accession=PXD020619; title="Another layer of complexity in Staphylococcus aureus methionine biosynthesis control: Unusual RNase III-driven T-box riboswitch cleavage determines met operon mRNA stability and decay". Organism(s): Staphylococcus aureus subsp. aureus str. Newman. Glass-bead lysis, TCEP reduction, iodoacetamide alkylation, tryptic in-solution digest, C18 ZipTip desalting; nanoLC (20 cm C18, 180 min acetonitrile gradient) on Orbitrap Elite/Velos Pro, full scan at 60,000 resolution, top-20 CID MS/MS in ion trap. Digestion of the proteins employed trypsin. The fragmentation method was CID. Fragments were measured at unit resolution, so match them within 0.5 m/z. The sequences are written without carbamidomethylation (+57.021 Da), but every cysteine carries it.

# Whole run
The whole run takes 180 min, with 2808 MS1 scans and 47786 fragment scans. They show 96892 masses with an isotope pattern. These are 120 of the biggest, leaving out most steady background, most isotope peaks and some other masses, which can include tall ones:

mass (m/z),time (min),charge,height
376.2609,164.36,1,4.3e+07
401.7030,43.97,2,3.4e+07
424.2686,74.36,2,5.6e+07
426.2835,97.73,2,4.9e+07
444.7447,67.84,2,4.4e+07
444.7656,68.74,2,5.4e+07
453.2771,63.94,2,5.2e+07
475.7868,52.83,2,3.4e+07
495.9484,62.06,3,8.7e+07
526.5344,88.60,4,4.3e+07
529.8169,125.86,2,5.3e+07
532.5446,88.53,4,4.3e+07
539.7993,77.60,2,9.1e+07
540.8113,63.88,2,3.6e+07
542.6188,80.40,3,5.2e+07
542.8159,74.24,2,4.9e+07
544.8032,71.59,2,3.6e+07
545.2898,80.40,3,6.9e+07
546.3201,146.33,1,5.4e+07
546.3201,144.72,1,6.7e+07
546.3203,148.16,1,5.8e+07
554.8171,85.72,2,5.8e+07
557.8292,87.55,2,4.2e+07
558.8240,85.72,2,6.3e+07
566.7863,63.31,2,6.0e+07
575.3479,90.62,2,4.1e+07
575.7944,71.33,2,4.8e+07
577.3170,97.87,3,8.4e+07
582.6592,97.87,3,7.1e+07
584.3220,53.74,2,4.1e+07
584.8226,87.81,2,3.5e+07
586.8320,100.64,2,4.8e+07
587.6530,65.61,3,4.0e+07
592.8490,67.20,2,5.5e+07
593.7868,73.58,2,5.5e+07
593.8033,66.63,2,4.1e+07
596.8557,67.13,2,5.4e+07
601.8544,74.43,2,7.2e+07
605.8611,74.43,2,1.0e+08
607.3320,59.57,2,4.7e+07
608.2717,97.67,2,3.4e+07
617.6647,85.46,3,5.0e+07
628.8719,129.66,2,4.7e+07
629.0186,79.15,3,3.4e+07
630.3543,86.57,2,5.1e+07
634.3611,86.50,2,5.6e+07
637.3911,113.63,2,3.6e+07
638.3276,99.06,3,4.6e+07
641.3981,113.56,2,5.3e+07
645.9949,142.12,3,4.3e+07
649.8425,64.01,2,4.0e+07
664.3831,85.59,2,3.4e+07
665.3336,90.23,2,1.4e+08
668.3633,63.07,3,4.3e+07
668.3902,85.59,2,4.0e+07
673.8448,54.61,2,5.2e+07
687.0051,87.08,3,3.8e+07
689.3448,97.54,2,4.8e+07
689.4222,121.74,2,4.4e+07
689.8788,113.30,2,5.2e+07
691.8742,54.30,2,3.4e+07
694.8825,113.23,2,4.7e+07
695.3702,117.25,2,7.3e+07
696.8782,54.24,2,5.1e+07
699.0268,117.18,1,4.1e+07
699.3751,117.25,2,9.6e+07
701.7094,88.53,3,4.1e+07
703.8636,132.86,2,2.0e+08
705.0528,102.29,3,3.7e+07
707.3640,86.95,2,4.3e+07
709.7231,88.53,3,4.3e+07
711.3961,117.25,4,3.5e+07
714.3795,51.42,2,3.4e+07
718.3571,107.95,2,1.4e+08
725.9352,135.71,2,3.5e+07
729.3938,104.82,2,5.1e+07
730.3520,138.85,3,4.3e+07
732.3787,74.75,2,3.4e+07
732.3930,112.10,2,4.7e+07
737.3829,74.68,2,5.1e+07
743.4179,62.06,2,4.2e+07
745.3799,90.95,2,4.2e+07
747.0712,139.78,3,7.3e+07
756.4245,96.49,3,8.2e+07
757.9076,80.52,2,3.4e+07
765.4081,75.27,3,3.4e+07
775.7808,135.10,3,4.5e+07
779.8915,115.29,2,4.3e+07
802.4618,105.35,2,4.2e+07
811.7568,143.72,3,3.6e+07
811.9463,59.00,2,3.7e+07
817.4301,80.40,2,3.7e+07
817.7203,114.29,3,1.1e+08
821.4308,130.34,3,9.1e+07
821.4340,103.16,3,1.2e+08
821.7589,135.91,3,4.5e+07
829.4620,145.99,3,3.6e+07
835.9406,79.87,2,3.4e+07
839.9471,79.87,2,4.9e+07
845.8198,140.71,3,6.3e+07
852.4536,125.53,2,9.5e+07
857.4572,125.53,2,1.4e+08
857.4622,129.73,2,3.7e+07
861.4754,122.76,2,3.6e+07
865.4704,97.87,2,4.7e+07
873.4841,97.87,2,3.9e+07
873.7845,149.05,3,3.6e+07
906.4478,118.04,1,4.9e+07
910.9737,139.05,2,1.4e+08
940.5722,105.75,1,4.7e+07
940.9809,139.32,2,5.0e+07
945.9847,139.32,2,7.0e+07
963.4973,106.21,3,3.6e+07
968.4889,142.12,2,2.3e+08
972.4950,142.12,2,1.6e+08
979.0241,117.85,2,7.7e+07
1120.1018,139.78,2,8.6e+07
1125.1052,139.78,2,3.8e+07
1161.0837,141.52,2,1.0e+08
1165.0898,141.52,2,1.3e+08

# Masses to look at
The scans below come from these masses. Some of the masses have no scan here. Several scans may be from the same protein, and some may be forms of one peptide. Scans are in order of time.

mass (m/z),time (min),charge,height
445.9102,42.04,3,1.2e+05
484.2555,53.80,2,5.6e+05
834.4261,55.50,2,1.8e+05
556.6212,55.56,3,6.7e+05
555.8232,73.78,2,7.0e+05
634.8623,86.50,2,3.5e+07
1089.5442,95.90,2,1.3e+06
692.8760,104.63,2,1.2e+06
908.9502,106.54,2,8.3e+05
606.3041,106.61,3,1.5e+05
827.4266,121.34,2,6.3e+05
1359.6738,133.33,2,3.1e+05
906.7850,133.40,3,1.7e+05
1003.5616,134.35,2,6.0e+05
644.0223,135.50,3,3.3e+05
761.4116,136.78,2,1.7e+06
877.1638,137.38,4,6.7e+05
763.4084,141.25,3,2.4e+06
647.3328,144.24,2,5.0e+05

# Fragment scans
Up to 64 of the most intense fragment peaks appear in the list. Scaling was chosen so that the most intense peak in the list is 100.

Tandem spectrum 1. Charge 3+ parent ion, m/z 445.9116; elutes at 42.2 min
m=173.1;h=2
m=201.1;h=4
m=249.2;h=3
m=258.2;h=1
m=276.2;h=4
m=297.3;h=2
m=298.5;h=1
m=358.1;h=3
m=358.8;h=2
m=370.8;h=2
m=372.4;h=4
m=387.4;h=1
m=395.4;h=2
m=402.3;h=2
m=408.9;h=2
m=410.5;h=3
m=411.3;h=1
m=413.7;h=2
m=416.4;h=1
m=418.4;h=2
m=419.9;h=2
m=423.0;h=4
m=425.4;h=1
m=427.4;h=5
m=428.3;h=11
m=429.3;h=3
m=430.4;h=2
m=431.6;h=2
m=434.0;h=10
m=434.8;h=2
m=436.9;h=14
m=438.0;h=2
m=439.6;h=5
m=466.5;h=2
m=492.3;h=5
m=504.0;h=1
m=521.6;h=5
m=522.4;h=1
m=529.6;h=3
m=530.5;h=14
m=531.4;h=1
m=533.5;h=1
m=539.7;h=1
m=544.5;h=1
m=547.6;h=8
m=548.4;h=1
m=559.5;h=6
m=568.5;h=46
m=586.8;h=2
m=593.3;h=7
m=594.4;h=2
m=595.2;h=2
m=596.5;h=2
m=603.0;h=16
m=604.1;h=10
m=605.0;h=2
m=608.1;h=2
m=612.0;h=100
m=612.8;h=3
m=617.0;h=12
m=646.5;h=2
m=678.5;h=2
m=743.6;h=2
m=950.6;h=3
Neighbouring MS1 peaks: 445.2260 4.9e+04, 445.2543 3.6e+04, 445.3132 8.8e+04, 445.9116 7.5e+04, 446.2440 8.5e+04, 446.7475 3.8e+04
Interpreted peaks:
y2+ +EK: 276.2
y4+ +SE: 492.3
y5+ +T: 593.3
y6++ +F: 370.8
y7++ +L: 427.4
y8+ +P: 950.6
y10++ +GK: 568.5
y11++ +S: 612.0
b2+ +IS: 201.1
b6+: 596.5
b7++ +F: 372.4
b8++ +T: 423.0
b9++ +S: 466.5
y11-H2O++: 603.0
y5+ isotope: 594.4
ID: ISGKPLFTSEEK [0.99]
Protein: Peptide methionine sulfoxide reductase MsrB (msrB, A6QGX4)

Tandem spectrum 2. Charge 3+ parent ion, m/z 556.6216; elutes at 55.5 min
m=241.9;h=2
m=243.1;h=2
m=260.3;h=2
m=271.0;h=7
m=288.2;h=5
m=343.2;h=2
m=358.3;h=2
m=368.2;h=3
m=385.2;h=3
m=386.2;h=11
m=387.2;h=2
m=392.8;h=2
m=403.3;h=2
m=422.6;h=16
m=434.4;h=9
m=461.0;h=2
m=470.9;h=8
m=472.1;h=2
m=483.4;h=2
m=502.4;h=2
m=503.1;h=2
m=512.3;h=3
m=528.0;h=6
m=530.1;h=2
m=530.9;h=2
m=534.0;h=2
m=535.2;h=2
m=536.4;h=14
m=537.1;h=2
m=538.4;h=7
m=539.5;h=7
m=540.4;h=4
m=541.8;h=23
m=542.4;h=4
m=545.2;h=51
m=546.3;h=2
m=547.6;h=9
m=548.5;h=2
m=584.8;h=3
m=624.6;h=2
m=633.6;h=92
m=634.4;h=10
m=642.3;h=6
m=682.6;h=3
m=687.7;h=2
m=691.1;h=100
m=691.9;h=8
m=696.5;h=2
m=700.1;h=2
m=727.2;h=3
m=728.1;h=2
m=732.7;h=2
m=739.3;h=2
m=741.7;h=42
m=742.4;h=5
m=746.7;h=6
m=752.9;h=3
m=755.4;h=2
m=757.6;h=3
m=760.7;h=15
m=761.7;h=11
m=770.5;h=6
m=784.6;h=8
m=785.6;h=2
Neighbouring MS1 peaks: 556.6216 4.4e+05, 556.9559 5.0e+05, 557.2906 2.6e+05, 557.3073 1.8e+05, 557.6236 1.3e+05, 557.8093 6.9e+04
Interpreted peaks:
y7+: 784.6
y8++ +R: 470.9
y10++ +NN: 584.8
y11++ +P: 633.6
y11+++: 422.6
y12++ +D: 691.1
y13++ +T: 741.7
b2+ +WT: 288.2
b3+ +D: 403.3
y7+ isotope: 785.6
ID: WTDPNNRPEQGLLK [0.99]
Protein: 3-isopropylmalate dehydrogenase (leuB, P65100)

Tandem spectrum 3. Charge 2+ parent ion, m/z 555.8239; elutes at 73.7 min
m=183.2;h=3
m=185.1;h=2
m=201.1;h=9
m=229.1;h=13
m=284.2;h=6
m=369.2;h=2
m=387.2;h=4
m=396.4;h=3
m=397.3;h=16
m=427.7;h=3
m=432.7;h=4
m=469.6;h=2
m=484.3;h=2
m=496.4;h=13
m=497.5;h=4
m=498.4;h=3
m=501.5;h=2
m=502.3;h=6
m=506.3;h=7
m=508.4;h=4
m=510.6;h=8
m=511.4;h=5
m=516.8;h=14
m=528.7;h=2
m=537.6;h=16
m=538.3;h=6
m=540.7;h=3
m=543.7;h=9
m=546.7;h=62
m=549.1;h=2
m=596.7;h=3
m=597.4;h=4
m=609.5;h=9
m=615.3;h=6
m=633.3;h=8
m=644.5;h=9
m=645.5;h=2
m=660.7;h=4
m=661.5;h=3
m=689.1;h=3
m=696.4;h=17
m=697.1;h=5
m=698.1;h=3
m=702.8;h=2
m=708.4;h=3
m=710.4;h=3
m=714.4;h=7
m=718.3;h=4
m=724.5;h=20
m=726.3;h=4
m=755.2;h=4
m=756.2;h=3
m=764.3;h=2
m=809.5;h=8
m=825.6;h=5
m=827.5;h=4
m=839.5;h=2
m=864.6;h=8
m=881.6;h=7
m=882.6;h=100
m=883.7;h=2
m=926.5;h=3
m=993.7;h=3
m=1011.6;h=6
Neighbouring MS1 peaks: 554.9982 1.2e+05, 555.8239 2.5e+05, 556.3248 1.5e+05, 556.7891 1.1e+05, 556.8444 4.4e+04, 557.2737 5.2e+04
Interpreted peaks:
y1+ +R(+10.01): 185.1
y2+ +V: 284.2
y3+ +I: 397.3
y4+ +V: 496.4
y5+ +L: 609.5
y6+ +D: 724.5
y7+ +T: 825.6
y8+ +G: 882.6
y9+ +E: 1011.6
b2+ +VE: 229.1
b4+ +GT: 387.2
b5+ +D: 502.3
b6+ +L: 615.3
b7+ +V: 714.4
b8+ +I: 827.5
b9+ +V: 926.5
y8-H2O+: 864.6
y9-H2O+: 993.7
b4-H2O+: 369.2
b5-H2O+: 484.3
b6-H2O+: 597.4
b7-H2O+: 696.4
b8-H2O+: 809.5
a2+: 201.1
p-H2O++: 546.7
y4+ isotope: 497.5
y8+ isotope: 883.7
ID: VEGTDLVIVR(+10.01) [0.99]
Protein: 3-isopropylmalate dehydrogenase (leuB, P65100)

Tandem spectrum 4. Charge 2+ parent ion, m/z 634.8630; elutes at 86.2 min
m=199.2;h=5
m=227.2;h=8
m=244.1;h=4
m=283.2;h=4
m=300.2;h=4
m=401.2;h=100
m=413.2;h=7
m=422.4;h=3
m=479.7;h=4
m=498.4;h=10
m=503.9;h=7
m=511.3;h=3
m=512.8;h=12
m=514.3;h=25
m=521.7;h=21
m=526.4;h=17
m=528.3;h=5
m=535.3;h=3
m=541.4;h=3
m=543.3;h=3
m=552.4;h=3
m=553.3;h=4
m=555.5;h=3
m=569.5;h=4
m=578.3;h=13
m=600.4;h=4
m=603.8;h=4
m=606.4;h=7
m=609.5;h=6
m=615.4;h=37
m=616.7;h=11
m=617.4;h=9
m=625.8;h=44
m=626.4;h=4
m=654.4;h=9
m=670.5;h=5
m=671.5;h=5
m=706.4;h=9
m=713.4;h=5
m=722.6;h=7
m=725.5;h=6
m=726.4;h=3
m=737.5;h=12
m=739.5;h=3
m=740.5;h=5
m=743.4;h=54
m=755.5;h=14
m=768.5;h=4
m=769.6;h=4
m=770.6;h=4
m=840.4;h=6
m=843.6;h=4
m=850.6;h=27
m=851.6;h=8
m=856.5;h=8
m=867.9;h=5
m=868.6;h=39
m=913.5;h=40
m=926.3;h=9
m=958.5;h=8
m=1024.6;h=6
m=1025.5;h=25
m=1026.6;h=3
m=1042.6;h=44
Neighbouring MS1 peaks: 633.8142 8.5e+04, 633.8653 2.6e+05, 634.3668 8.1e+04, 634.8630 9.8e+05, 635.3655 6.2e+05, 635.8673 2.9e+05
Interpreted peaks:
y3+ +PER: 401.2
y4+ +L: 514.3
y5+ +T: 615.4
y6+ +Q: 743.4
y7+ +L: 856.5
y8+ +G: 913.5
y9+ +E: 1042.6
y9++: 521.7
y10++ +L: 578.3
b2+ +IL: 227.2
b4+ +EG: 413.2
b5+ +L: 526.4
b6+ +Q: 654.4
b7+ +T: 755.5
b8+ +L: 868.6
y9-H2O+: 1024.6
y9-NH3+: 1025.5
y9-H2O++: 512.8
b7-H2O+: 737.5
b8-H2O+: 850.6
a2+: 199.2
a5+: 498.4
p-H2O++: 625.8
b8-H2O+ isotope: 851.6
y9-NH3+ isotope: 1026.6
ID: ILEGLQTLPER [0.99]
Protein: DinB-like domain-containing protein (NWMN_2591, A0A0H3KAS7)

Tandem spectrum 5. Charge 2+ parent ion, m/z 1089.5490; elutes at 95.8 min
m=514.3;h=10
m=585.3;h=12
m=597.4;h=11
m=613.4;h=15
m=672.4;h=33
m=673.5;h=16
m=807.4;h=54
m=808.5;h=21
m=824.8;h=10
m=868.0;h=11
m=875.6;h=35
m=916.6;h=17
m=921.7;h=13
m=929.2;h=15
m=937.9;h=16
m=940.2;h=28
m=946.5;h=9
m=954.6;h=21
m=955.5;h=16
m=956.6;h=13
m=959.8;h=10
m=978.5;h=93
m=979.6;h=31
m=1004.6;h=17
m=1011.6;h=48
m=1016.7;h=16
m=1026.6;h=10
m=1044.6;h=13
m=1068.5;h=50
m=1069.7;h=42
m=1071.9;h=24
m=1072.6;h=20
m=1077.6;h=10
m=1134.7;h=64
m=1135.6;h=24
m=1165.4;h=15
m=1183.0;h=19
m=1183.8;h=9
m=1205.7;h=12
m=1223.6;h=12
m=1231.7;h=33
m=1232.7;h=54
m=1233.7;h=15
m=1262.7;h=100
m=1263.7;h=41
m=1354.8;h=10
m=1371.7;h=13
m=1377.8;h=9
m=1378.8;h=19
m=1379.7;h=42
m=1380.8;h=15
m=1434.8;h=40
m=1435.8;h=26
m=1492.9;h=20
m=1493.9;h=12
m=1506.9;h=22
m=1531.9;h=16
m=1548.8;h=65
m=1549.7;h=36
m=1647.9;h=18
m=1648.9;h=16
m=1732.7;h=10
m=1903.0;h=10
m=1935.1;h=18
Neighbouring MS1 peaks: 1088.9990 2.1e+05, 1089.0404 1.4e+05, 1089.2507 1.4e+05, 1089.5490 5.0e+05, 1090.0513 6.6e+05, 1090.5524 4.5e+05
Interpreted peaks:
y5+: 597.4
y7+ +PL: 807.4
y8+ +N: 921.7
y9+ +G: 978.5
y10+ +V: 1077.6
y11+ +G: 1134.7
y12+ +A: 1205.7
y13+ +G: 1262.7
y14+ +D: 1377.8
y15+ +G: 1434.8
y16+ +N: 1548.8
y17+ +V: 1647.9
y20++ +FNL: 1011.6
b9+: 916.6
b11+ +GA: 1044.6
b15+: 1371.7
b20+: 1935.1
y16-NH3+: 1531.9
y19-H2O++: 929.2
b5-NH3+: 514.3
b6-NH3+: 613.4
b11-H2O+: 1026.6
b15-NH3+: 1354.8
y7+ isotope: 808.5
y9+ isotope: 979.6
y11+ isotope: 1135.6
y13+ isotope: 1263.7
y15+ isotope: 1435.8
y16+ isotope: 1549.7
y17+ isotope: 1648.9
ID: GVFNLVNGDGAGVGNPLSEHPK [0.99]
Protein: Putative aldehyde dehydrogenase (SAV2122, Q99SD6)

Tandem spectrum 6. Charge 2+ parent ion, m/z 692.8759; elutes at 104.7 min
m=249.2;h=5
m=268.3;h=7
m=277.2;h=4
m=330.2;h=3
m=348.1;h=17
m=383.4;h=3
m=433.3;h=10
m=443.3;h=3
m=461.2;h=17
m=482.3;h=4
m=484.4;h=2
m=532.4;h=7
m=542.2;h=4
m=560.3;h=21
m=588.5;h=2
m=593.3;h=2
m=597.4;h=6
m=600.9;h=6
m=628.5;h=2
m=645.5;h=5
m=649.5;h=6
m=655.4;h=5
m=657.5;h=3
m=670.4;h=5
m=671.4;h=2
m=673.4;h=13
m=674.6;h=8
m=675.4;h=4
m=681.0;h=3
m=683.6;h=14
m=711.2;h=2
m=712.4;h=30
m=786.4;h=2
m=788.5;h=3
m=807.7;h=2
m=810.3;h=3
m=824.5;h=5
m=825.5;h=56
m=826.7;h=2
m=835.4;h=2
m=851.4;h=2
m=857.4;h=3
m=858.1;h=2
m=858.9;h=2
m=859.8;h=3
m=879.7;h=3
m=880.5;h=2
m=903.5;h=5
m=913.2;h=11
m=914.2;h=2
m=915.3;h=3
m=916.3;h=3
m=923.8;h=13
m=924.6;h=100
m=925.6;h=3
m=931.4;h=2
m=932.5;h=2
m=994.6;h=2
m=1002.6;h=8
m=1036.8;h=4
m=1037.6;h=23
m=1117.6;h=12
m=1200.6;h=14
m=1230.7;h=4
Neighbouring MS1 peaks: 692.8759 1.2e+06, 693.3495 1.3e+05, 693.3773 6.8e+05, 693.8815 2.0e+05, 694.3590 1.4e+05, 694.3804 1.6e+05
Interpreted peaks:
y2+ +IK(+8.01): 268.3
y3+ +D: 383.4
y4+ +V: 482.3
y5+ +D: 597.4
y6+ +D: 712.4
y7+ +L: 825.5
y8+ +V: 924.6
y9+ +I: 1037.6
y10+ +Y: 1200.6
y10++: 600.9
y11++ +P: 649.5
b3+ +SPY: 348.1
b4+ +I: 461.2
b5+ +V: 560.3
b6+ +L: 673.4
b7+ +D: 788.5
b8+ +D: 903.5
b9+ +V: 1002.6
b10+ +D: 1117.6
b11+ +I: 1230.7
b3-H2O+: 330.2
b4-H2O+: 443.3
b6-H2O+: 655.4
a4+: 433.3
a5+: 532.4
p-H2O++: 683.6
y7+ isotope: 826.7
y8+ isotope: 925.6
ID: SPYIVLDDVDIK(+8.01) [0.99]
Protein: Putative aldehyde dehydrogenase (SAV2122, Q99SD6)

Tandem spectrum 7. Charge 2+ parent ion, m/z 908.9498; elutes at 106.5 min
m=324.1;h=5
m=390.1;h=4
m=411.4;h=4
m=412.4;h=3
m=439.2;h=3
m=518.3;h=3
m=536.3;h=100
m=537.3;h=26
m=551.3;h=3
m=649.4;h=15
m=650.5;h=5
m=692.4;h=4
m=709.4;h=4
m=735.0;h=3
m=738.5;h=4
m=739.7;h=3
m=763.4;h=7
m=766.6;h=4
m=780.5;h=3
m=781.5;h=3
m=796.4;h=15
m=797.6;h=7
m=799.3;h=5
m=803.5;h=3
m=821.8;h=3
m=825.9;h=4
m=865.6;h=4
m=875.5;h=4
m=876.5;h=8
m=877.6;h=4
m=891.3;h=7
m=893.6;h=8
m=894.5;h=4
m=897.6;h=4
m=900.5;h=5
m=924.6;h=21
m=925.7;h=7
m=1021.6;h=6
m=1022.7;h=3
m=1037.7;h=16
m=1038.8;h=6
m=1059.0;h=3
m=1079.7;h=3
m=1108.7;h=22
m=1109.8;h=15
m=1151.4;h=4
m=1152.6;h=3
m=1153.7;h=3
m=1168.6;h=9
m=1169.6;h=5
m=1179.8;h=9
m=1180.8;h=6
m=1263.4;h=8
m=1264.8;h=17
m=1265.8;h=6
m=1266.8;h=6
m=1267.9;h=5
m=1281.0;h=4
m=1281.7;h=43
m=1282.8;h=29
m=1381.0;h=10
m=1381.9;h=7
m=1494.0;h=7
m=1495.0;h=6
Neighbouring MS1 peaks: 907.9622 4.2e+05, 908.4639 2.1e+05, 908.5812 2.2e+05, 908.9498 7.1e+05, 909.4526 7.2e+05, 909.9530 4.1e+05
Interpreted peaks:
y3+ +YEK: 439.2
y4+ +P: 536.3
y5+ +I: 649.4
y6+ +F: 796.4
y7+ +Q: 924.6
y8+ +I: 1037.7
y9+ +A: 1108.7
y10+ +A: 1179.8
y11+ +S: 1266.8
y12+ +N: 1381.0
y13+ +I: 1494.0
b2+ +YC: 324.1
b4+ +IN: 551.3
b6+ +SA: 709.4
b7+ +A: 780.5
b8+ +I: 893.6
b9+ +Q: 1021.6
b10+ +F: 1168.6
b11+ +I: 1281.7
b6-NH3+: 692.4
b7-NH3+: 763.4
b8-H2O+: 875.5
b8-NH3+: 876.5
b11-NH3+: 1264.8
y4+ isotope: 537.3
y5+ isotope: 650.5
y6+ isotope: 797.6
b8-NH3+ isotope: 877.6
b8+ isotope: 894.5
y7+ isotope: 925.7
b9+ isotope: 1022.7
y8+ isotope: 1038.8
y9+ isotope: 1109.8
b10+ isotope: 1169.6
y10+ isotope: 1180.8
b11-NH3+ isotope: 1265.8
y11+ isotope: 1267.9
b11+ isotope: 1282.8
y12+ isotope: 1381.9
y13+ isotope: 1495.0
ID: YCINSAAIQFIPYEK [0.99]
Protein: Peptide methionine sulfoxide reductase MsrB (msrB, A6QGX4)

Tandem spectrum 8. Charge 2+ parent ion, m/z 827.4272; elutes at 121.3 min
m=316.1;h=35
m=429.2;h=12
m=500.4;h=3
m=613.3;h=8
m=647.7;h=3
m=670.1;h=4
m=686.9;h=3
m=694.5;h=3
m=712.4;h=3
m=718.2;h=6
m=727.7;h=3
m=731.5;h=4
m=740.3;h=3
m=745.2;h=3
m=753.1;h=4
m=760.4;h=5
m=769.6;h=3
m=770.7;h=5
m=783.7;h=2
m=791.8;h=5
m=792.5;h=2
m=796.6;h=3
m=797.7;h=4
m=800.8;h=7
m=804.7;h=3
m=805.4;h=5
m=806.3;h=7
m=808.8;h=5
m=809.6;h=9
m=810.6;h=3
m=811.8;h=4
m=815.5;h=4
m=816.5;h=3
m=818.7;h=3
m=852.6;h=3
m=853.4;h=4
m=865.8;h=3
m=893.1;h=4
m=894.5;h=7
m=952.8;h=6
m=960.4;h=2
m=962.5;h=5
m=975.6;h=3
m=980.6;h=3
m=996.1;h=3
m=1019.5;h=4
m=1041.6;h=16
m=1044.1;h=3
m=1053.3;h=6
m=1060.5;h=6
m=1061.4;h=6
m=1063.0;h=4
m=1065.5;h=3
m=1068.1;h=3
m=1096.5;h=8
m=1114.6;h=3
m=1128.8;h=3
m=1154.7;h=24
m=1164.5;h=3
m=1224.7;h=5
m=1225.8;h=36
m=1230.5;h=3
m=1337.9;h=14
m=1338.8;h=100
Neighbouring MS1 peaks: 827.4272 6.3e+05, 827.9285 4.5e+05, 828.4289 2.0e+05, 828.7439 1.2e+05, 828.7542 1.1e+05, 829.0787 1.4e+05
Interpreted peaks:
y4+: 429.2
y5+ +A: 500.4
y6+ +L: 613.3
y7+ +F: 760.4
y10+ +K(+8.01)EA: 1096.5
b6+: 694.5
b8+ +EA: 894.5
b9+ +F: 1041.6
b10+ +L: 1154.7
b11+ +A: 1225.8
b12+ +L: 1338.8
b7-H2O+: 805.4
b7-NH3+: 806.3
y3+ or a3+: 316.1
ID: LDDVDK(+8.01)EAFLALPEA [0.99]
Protein: Glycine cleavage system H-like protein (SAV0324, A0A0H3JT43)

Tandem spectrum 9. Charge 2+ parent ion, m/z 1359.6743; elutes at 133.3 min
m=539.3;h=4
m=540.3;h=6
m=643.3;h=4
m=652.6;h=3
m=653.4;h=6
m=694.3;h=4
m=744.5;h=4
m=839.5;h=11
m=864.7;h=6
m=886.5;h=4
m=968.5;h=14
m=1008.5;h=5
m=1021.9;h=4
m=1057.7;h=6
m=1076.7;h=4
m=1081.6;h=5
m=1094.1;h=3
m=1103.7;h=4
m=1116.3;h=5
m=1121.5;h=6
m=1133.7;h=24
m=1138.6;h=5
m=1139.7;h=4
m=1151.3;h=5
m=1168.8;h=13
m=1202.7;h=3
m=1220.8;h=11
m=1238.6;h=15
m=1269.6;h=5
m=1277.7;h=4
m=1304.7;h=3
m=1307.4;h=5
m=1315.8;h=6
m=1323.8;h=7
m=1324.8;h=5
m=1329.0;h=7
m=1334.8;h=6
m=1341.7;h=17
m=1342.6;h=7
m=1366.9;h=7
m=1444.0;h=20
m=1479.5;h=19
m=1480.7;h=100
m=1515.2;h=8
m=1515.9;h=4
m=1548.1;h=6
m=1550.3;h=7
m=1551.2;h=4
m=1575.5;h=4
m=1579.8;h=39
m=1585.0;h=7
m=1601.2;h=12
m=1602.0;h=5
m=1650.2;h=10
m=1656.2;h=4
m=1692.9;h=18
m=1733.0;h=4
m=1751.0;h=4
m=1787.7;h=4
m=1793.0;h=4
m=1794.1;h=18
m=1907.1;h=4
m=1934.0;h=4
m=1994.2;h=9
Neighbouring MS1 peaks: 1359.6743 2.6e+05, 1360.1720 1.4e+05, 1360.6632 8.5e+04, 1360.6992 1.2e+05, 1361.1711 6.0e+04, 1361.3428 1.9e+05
Interpreted peaks:
y4+: 540.3
y5+ +L: 653.4
y7+ +GE: 839.5
y8+ +E: 968.5
y9+ +I: 1081.6
y10+ +S: 1168.8
y11+ +T: 1269.6
y12+ +P: 1366.9
y13+ +N: 1480.7
y14+ +V: 1579.8
y15+ +L: 1692.9
y16+ +T: 1794.1
y17+ +L: 1907.1
y18+ +S: 1994.2
b11+: 1238.6
b16+: 1751.0
b9-H2O+: 1008.5
b10-H2O+: 1121.5
b11-H2O+: 1220.8
b12-H2O+: 1334.8
b16-H2O+: 1733.0
ID: YPEFTSSLTLVNPTSIEGELPEER(+10.01) [0.99]
Protein: Hydrolase (NWMN_0584, A0A0H3K7C3)

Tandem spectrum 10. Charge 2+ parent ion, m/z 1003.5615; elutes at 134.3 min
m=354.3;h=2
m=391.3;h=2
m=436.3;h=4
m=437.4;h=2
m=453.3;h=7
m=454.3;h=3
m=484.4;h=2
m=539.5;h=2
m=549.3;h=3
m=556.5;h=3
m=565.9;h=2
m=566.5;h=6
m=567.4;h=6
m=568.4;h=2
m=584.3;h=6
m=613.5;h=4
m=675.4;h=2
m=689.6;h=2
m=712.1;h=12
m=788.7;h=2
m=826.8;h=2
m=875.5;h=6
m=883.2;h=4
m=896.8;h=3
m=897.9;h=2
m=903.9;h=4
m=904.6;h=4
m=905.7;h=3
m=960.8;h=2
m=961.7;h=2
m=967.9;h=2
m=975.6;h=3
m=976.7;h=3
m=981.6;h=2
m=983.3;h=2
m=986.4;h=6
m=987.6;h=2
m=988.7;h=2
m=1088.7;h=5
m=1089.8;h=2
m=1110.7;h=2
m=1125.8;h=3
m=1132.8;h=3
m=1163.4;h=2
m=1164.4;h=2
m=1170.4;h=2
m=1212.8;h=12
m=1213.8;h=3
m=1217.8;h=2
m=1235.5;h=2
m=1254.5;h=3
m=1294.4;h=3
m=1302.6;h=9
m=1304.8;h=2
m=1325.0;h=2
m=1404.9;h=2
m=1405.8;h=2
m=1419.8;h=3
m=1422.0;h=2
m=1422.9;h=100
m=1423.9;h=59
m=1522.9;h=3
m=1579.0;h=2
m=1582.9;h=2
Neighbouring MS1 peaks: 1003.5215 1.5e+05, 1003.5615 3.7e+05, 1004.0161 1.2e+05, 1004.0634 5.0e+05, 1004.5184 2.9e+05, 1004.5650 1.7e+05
Interpreted peaks:
y12+: 1422.9
b5+: 584.3
b6+ +Q: 712.1
b13+: 1522.9
b4-H2O+: 453.3
y12+ isotope: 1423.9
ID: VNEQIQTNKPQNKPVIR [0.25]; or anything else [0.75]
Protein: Possible membrane protein (M9V0A1), if the peptide is right

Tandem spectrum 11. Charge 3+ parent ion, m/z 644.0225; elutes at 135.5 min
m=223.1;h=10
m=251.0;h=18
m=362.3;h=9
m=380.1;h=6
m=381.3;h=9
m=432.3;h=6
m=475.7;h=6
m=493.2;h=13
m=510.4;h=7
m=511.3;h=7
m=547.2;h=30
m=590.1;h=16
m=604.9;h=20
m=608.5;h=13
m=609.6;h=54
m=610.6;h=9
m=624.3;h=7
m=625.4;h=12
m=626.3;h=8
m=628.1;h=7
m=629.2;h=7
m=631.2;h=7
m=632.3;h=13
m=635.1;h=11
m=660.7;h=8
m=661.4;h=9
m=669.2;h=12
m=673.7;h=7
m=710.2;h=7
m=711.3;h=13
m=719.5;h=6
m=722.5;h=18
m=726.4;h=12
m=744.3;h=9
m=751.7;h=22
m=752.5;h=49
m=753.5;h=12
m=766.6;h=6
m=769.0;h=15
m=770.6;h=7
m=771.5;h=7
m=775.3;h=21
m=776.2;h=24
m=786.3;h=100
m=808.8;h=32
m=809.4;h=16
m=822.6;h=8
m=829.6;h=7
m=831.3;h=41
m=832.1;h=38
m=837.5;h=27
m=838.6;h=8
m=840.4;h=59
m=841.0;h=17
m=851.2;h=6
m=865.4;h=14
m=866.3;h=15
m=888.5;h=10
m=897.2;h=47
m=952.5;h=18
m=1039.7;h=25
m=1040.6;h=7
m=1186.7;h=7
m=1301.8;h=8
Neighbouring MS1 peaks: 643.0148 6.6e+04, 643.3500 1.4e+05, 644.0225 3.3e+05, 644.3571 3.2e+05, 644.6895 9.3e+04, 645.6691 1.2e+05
Interpreted peaks:
y3+ +LLK(+8.01): 381.3
y4+ +E: 510.4
y5+ +V: 609.6
y6+ +I: 722.5
y7+ +D: 837.5
y8+ +D: 952.5
y9+ +S: 1039.7
y10+ +F: 1186.7
y11+ +D: 1301.8
y12++ +K(+8.01): 719.5
y13++ +I: 776.2
y14++ +E: 840.4
y15++ +I: 897.2
b2+ +HI: 251.0
b3+ +E: 380.1
b4+ +I: 493.2
b5+ +K(+8.01): 629.2
b6+ +D: 744.3
b9++ +FSD: 547.2
b10++ +D: 604.9
b11++ +I: 661.4
b13++ +VE: 775.3
b6-H2O+: 726.4
a2+: 223.1
y5+ isotope: 610.6
y7+ isotope: 838.6
y9+ isotope: 1040.6
ID: HIEIK(+8.01)DFSDDIVELLK(+8.01) [0.99]
Protein: Hydrolase (NWMN_0584, A0A0H3K7C3)

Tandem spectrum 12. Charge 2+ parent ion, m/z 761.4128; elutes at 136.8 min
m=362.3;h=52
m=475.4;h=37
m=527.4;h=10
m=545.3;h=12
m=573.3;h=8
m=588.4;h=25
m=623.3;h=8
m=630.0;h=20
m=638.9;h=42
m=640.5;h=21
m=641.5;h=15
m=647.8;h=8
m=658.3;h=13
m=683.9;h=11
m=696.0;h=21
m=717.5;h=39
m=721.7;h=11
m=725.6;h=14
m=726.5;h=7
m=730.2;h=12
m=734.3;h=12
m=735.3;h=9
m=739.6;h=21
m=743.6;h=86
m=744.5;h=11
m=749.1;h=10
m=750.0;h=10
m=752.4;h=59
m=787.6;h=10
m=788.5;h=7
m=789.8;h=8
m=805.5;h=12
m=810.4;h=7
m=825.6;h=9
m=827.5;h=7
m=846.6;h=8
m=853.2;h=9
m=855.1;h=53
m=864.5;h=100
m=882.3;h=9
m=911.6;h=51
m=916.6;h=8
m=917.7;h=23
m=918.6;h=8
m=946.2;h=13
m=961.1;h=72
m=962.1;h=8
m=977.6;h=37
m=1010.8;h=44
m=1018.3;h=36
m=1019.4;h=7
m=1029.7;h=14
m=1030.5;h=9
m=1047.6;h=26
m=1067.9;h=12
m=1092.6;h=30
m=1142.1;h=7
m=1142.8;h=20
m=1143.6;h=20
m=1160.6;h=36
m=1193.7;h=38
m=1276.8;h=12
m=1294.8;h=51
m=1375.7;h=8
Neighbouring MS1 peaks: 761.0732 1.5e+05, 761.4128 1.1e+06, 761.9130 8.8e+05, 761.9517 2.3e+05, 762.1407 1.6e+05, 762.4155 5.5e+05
Interpreted peaks:
y3+ +SQK: 362.3
y4+ +L: 475.4
y5+ +I: 588.4
y6+ +E: 717.5
y7+ +F: 864.5
y8+ +I: 977.6
y9+ +D: 1092.6
y10+ +T: 1193.7
y11+ +T: 1294.8
b5+: 545.3
b6+ +I: 658.3
b7+ +F: 805.5
b9+ +EI: 1047.6
b10+ +L: 1160.6
b12+ +SQ: 1375.7
y7-H2O+: 846.6
y11-H2O+: 1276.8
b5-H2O+: 527.4
b6-H2O+: 640.5
b8-H2O+: 916.6
b9-H2O+: 1029.7
p-H2O++: 752.4
ID: LNTTDIFEILSQK [0.99]
Protein: 3-isopropylmalate dehydrogenase (leuB, P65100)

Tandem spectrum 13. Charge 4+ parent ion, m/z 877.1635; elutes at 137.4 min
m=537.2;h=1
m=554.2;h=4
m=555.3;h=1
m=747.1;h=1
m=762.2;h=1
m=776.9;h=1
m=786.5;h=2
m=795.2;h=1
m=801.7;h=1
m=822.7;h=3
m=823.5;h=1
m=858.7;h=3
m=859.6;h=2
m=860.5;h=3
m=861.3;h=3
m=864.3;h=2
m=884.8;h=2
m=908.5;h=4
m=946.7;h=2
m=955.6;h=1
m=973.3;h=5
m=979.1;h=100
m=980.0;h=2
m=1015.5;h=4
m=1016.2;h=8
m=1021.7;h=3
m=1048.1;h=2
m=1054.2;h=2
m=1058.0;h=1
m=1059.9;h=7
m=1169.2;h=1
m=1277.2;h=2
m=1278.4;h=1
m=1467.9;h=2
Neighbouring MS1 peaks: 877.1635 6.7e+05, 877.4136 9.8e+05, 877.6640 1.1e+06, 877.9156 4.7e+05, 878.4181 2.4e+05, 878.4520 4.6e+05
Interpreted peaks:
y16++: 858.7
y22+++: 822.7
y27++: 1467.9
y27+++: 979.1
y28-NH3+++: 1016.2
b5-H2O+: 554.2
b5-H2O+ isotope: 555.3
ID: ESLNQPDAADELEQHIYSMIEHGQTTADLGGK(+8.01) [0.90]
Protein: a variant or close relative of 3-isopropylmalate dehydrogenase (leuB, P65100)

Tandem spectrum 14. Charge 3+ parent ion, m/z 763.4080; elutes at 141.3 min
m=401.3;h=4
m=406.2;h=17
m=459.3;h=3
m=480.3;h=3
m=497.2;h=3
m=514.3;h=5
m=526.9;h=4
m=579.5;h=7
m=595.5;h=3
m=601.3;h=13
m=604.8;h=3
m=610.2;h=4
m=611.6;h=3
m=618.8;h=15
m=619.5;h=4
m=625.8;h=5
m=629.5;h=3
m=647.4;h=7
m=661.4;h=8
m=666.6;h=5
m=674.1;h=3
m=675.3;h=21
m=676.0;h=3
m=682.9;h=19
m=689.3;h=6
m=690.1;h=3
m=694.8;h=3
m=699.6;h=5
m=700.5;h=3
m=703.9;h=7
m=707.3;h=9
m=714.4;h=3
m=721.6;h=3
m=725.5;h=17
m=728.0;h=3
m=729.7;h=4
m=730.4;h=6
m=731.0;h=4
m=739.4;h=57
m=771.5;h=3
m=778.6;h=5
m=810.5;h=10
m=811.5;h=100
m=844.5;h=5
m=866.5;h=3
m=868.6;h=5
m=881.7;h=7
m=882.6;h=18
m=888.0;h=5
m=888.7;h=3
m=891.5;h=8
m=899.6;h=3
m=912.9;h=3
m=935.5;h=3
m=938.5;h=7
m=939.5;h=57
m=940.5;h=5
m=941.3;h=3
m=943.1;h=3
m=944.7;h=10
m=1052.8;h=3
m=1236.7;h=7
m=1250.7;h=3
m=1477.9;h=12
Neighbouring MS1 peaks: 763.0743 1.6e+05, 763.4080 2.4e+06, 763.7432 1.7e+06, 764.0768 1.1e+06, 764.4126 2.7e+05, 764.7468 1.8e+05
Interpreted peaks:
y3+ +SER(+10.01): 401.3
y4+ +L: 514.3
y5+ +S: 601.3
y6+ +L: 714.4
y7+ +P: 811.5
y7++: 406.2
y8+ +A: 882.6
y9+ +G: 939.5
y10++ +L: 526.9
y13++ +TDE: 699.6
b4+: 480.3
b5+ +V: 579.5
b6+ +Q: 707.3
b7+ +A: 778.6
b8+ +I: 891.5
b11+ +TDE: 1236.7
b11++: 618.8
b12++ +L: 675.3
b13++ +G: 703.9
b14+ +A: 1477.9
b14++: 739.4
b16++ +PL: 844.5
b18++ +SL: 944.7
y9+ isotope: 940.5
ID: K(+8.01)DDIVQAITDELGAPLSLSER(+10.01) [0.99]
Protein: Putative aldehyde dehydrogenase (SAV2122, Q99SD6)

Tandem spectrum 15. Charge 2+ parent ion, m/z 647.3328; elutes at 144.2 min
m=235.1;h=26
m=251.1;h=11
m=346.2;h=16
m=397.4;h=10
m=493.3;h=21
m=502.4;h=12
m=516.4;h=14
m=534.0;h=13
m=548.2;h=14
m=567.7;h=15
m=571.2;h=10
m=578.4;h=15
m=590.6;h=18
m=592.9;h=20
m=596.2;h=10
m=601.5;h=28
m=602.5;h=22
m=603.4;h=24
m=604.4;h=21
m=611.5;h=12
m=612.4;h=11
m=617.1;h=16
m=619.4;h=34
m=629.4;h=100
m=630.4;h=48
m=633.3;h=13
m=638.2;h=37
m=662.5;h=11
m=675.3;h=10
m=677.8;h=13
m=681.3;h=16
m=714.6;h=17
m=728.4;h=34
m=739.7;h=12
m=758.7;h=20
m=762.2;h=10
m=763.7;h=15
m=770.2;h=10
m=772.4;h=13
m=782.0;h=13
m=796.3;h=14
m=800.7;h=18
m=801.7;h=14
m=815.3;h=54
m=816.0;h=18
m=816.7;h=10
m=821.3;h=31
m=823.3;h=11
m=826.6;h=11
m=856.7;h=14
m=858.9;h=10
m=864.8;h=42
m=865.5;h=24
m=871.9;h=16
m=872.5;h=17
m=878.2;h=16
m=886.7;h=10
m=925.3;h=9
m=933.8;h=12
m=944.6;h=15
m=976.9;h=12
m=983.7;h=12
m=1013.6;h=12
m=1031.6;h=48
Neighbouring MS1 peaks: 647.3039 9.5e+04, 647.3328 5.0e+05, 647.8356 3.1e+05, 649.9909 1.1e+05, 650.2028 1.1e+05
Interpreted peaks:
y4+: 502.4
y5+ +V: 601.5
y6+ +I: 714.6
y8+ +DD: 944.6
y9+ +S: 1031.6
y9++: 516.4
b6-H2O+: 675.3
a2+: 235.1
p-H2O++: 638.2
ID: DFSDDIVELLK [0.90]
Protein: Hydrolase (NWMN_0584, A0A0H3K7C3)

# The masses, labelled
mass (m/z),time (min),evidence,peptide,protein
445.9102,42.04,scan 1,ISGKPLFTSEEK,msrB
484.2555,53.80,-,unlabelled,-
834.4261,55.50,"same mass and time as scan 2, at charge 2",WTDPNNRPEQGLLK,leuB
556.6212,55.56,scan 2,WTDPNNRPEQGLLK,leuB
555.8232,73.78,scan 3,VEGTDLVIVR(+10.01),leuB
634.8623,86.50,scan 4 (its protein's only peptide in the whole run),ILEGLQTLPER,DinB-like domain-containing protein (A0A0H3KAS7) (rests on one peptide)
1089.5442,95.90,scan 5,GVFNLVNGDGAGVGNPLSEHPK,SAV2122
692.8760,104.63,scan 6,SPYIVLDDVDIK(+8.01),SAV2122
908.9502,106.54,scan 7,YCINSAAIQFIPYEK,msrB
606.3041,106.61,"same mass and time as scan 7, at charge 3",YCINSAAIQFIPYEK,msrB
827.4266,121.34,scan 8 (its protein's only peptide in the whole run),LDDVDK(+8.01)EAFLALPEA,SAV0324 (rests on one peptide)
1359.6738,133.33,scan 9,YPEFTSSLTLVNPTSIEGELPEER(+10.01),Hydrolase (A0A0H3K7C3)
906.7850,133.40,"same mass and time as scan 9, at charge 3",YPEFTSSLTLVNPTSIEGELPEER(+10.01),Hydrolase (A0A0H3K7C3)
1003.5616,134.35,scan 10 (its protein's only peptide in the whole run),VNEQIQTNKPQNKPVIR (only a guess),"Possible membrane protein (M9V0A1), if the peptide is right (rests on one peptide)"
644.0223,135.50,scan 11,HIEIK(+8.01)DFSDDIVELLK(+8.01),Hydrolase (A0A0H3K7C3)
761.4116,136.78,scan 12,LNTTDIFEILSQK,leuB
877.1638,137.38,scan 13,ESLNQPDAADELEQHIYSMIEHGQTTADLGGK(+8.01),a variant or close relative of leuB
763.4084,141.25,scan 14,K(+8.01)DDIVQAITDELGAPLSLSER(+10.01),SAV2122
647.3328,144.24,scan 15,DFSDDIVELLK,Hydrolase (A0A0H3K7C3)

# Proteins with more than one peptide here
- Scans 1 and 7: 2 peptides of Peptide methionine sulfoxide reductase MsrB (msrB, A6QGX4). These scans cover residues 43-54 and 113-127 of its 142 residues.
- Scans 2, 3, 12 and 13: 4 peptides of 3-isopropylmalate dehydrogenase (leuB, P65100) or of its close relatives.
- Scans 5, 6 and 14: 3 peptides of Putative aldehyde dehydrogenase (SAV2122, Q99SD6). These scans cover residues 81-101, 194-215 and 250-261 of its 475 residues.
- Scans 9, 11 and 15: 3 peptides of Hydrolase (NWMN_0584, A0A0H3K7C3). These scans cover residues 65-80 and 106-129 of its 266 residues.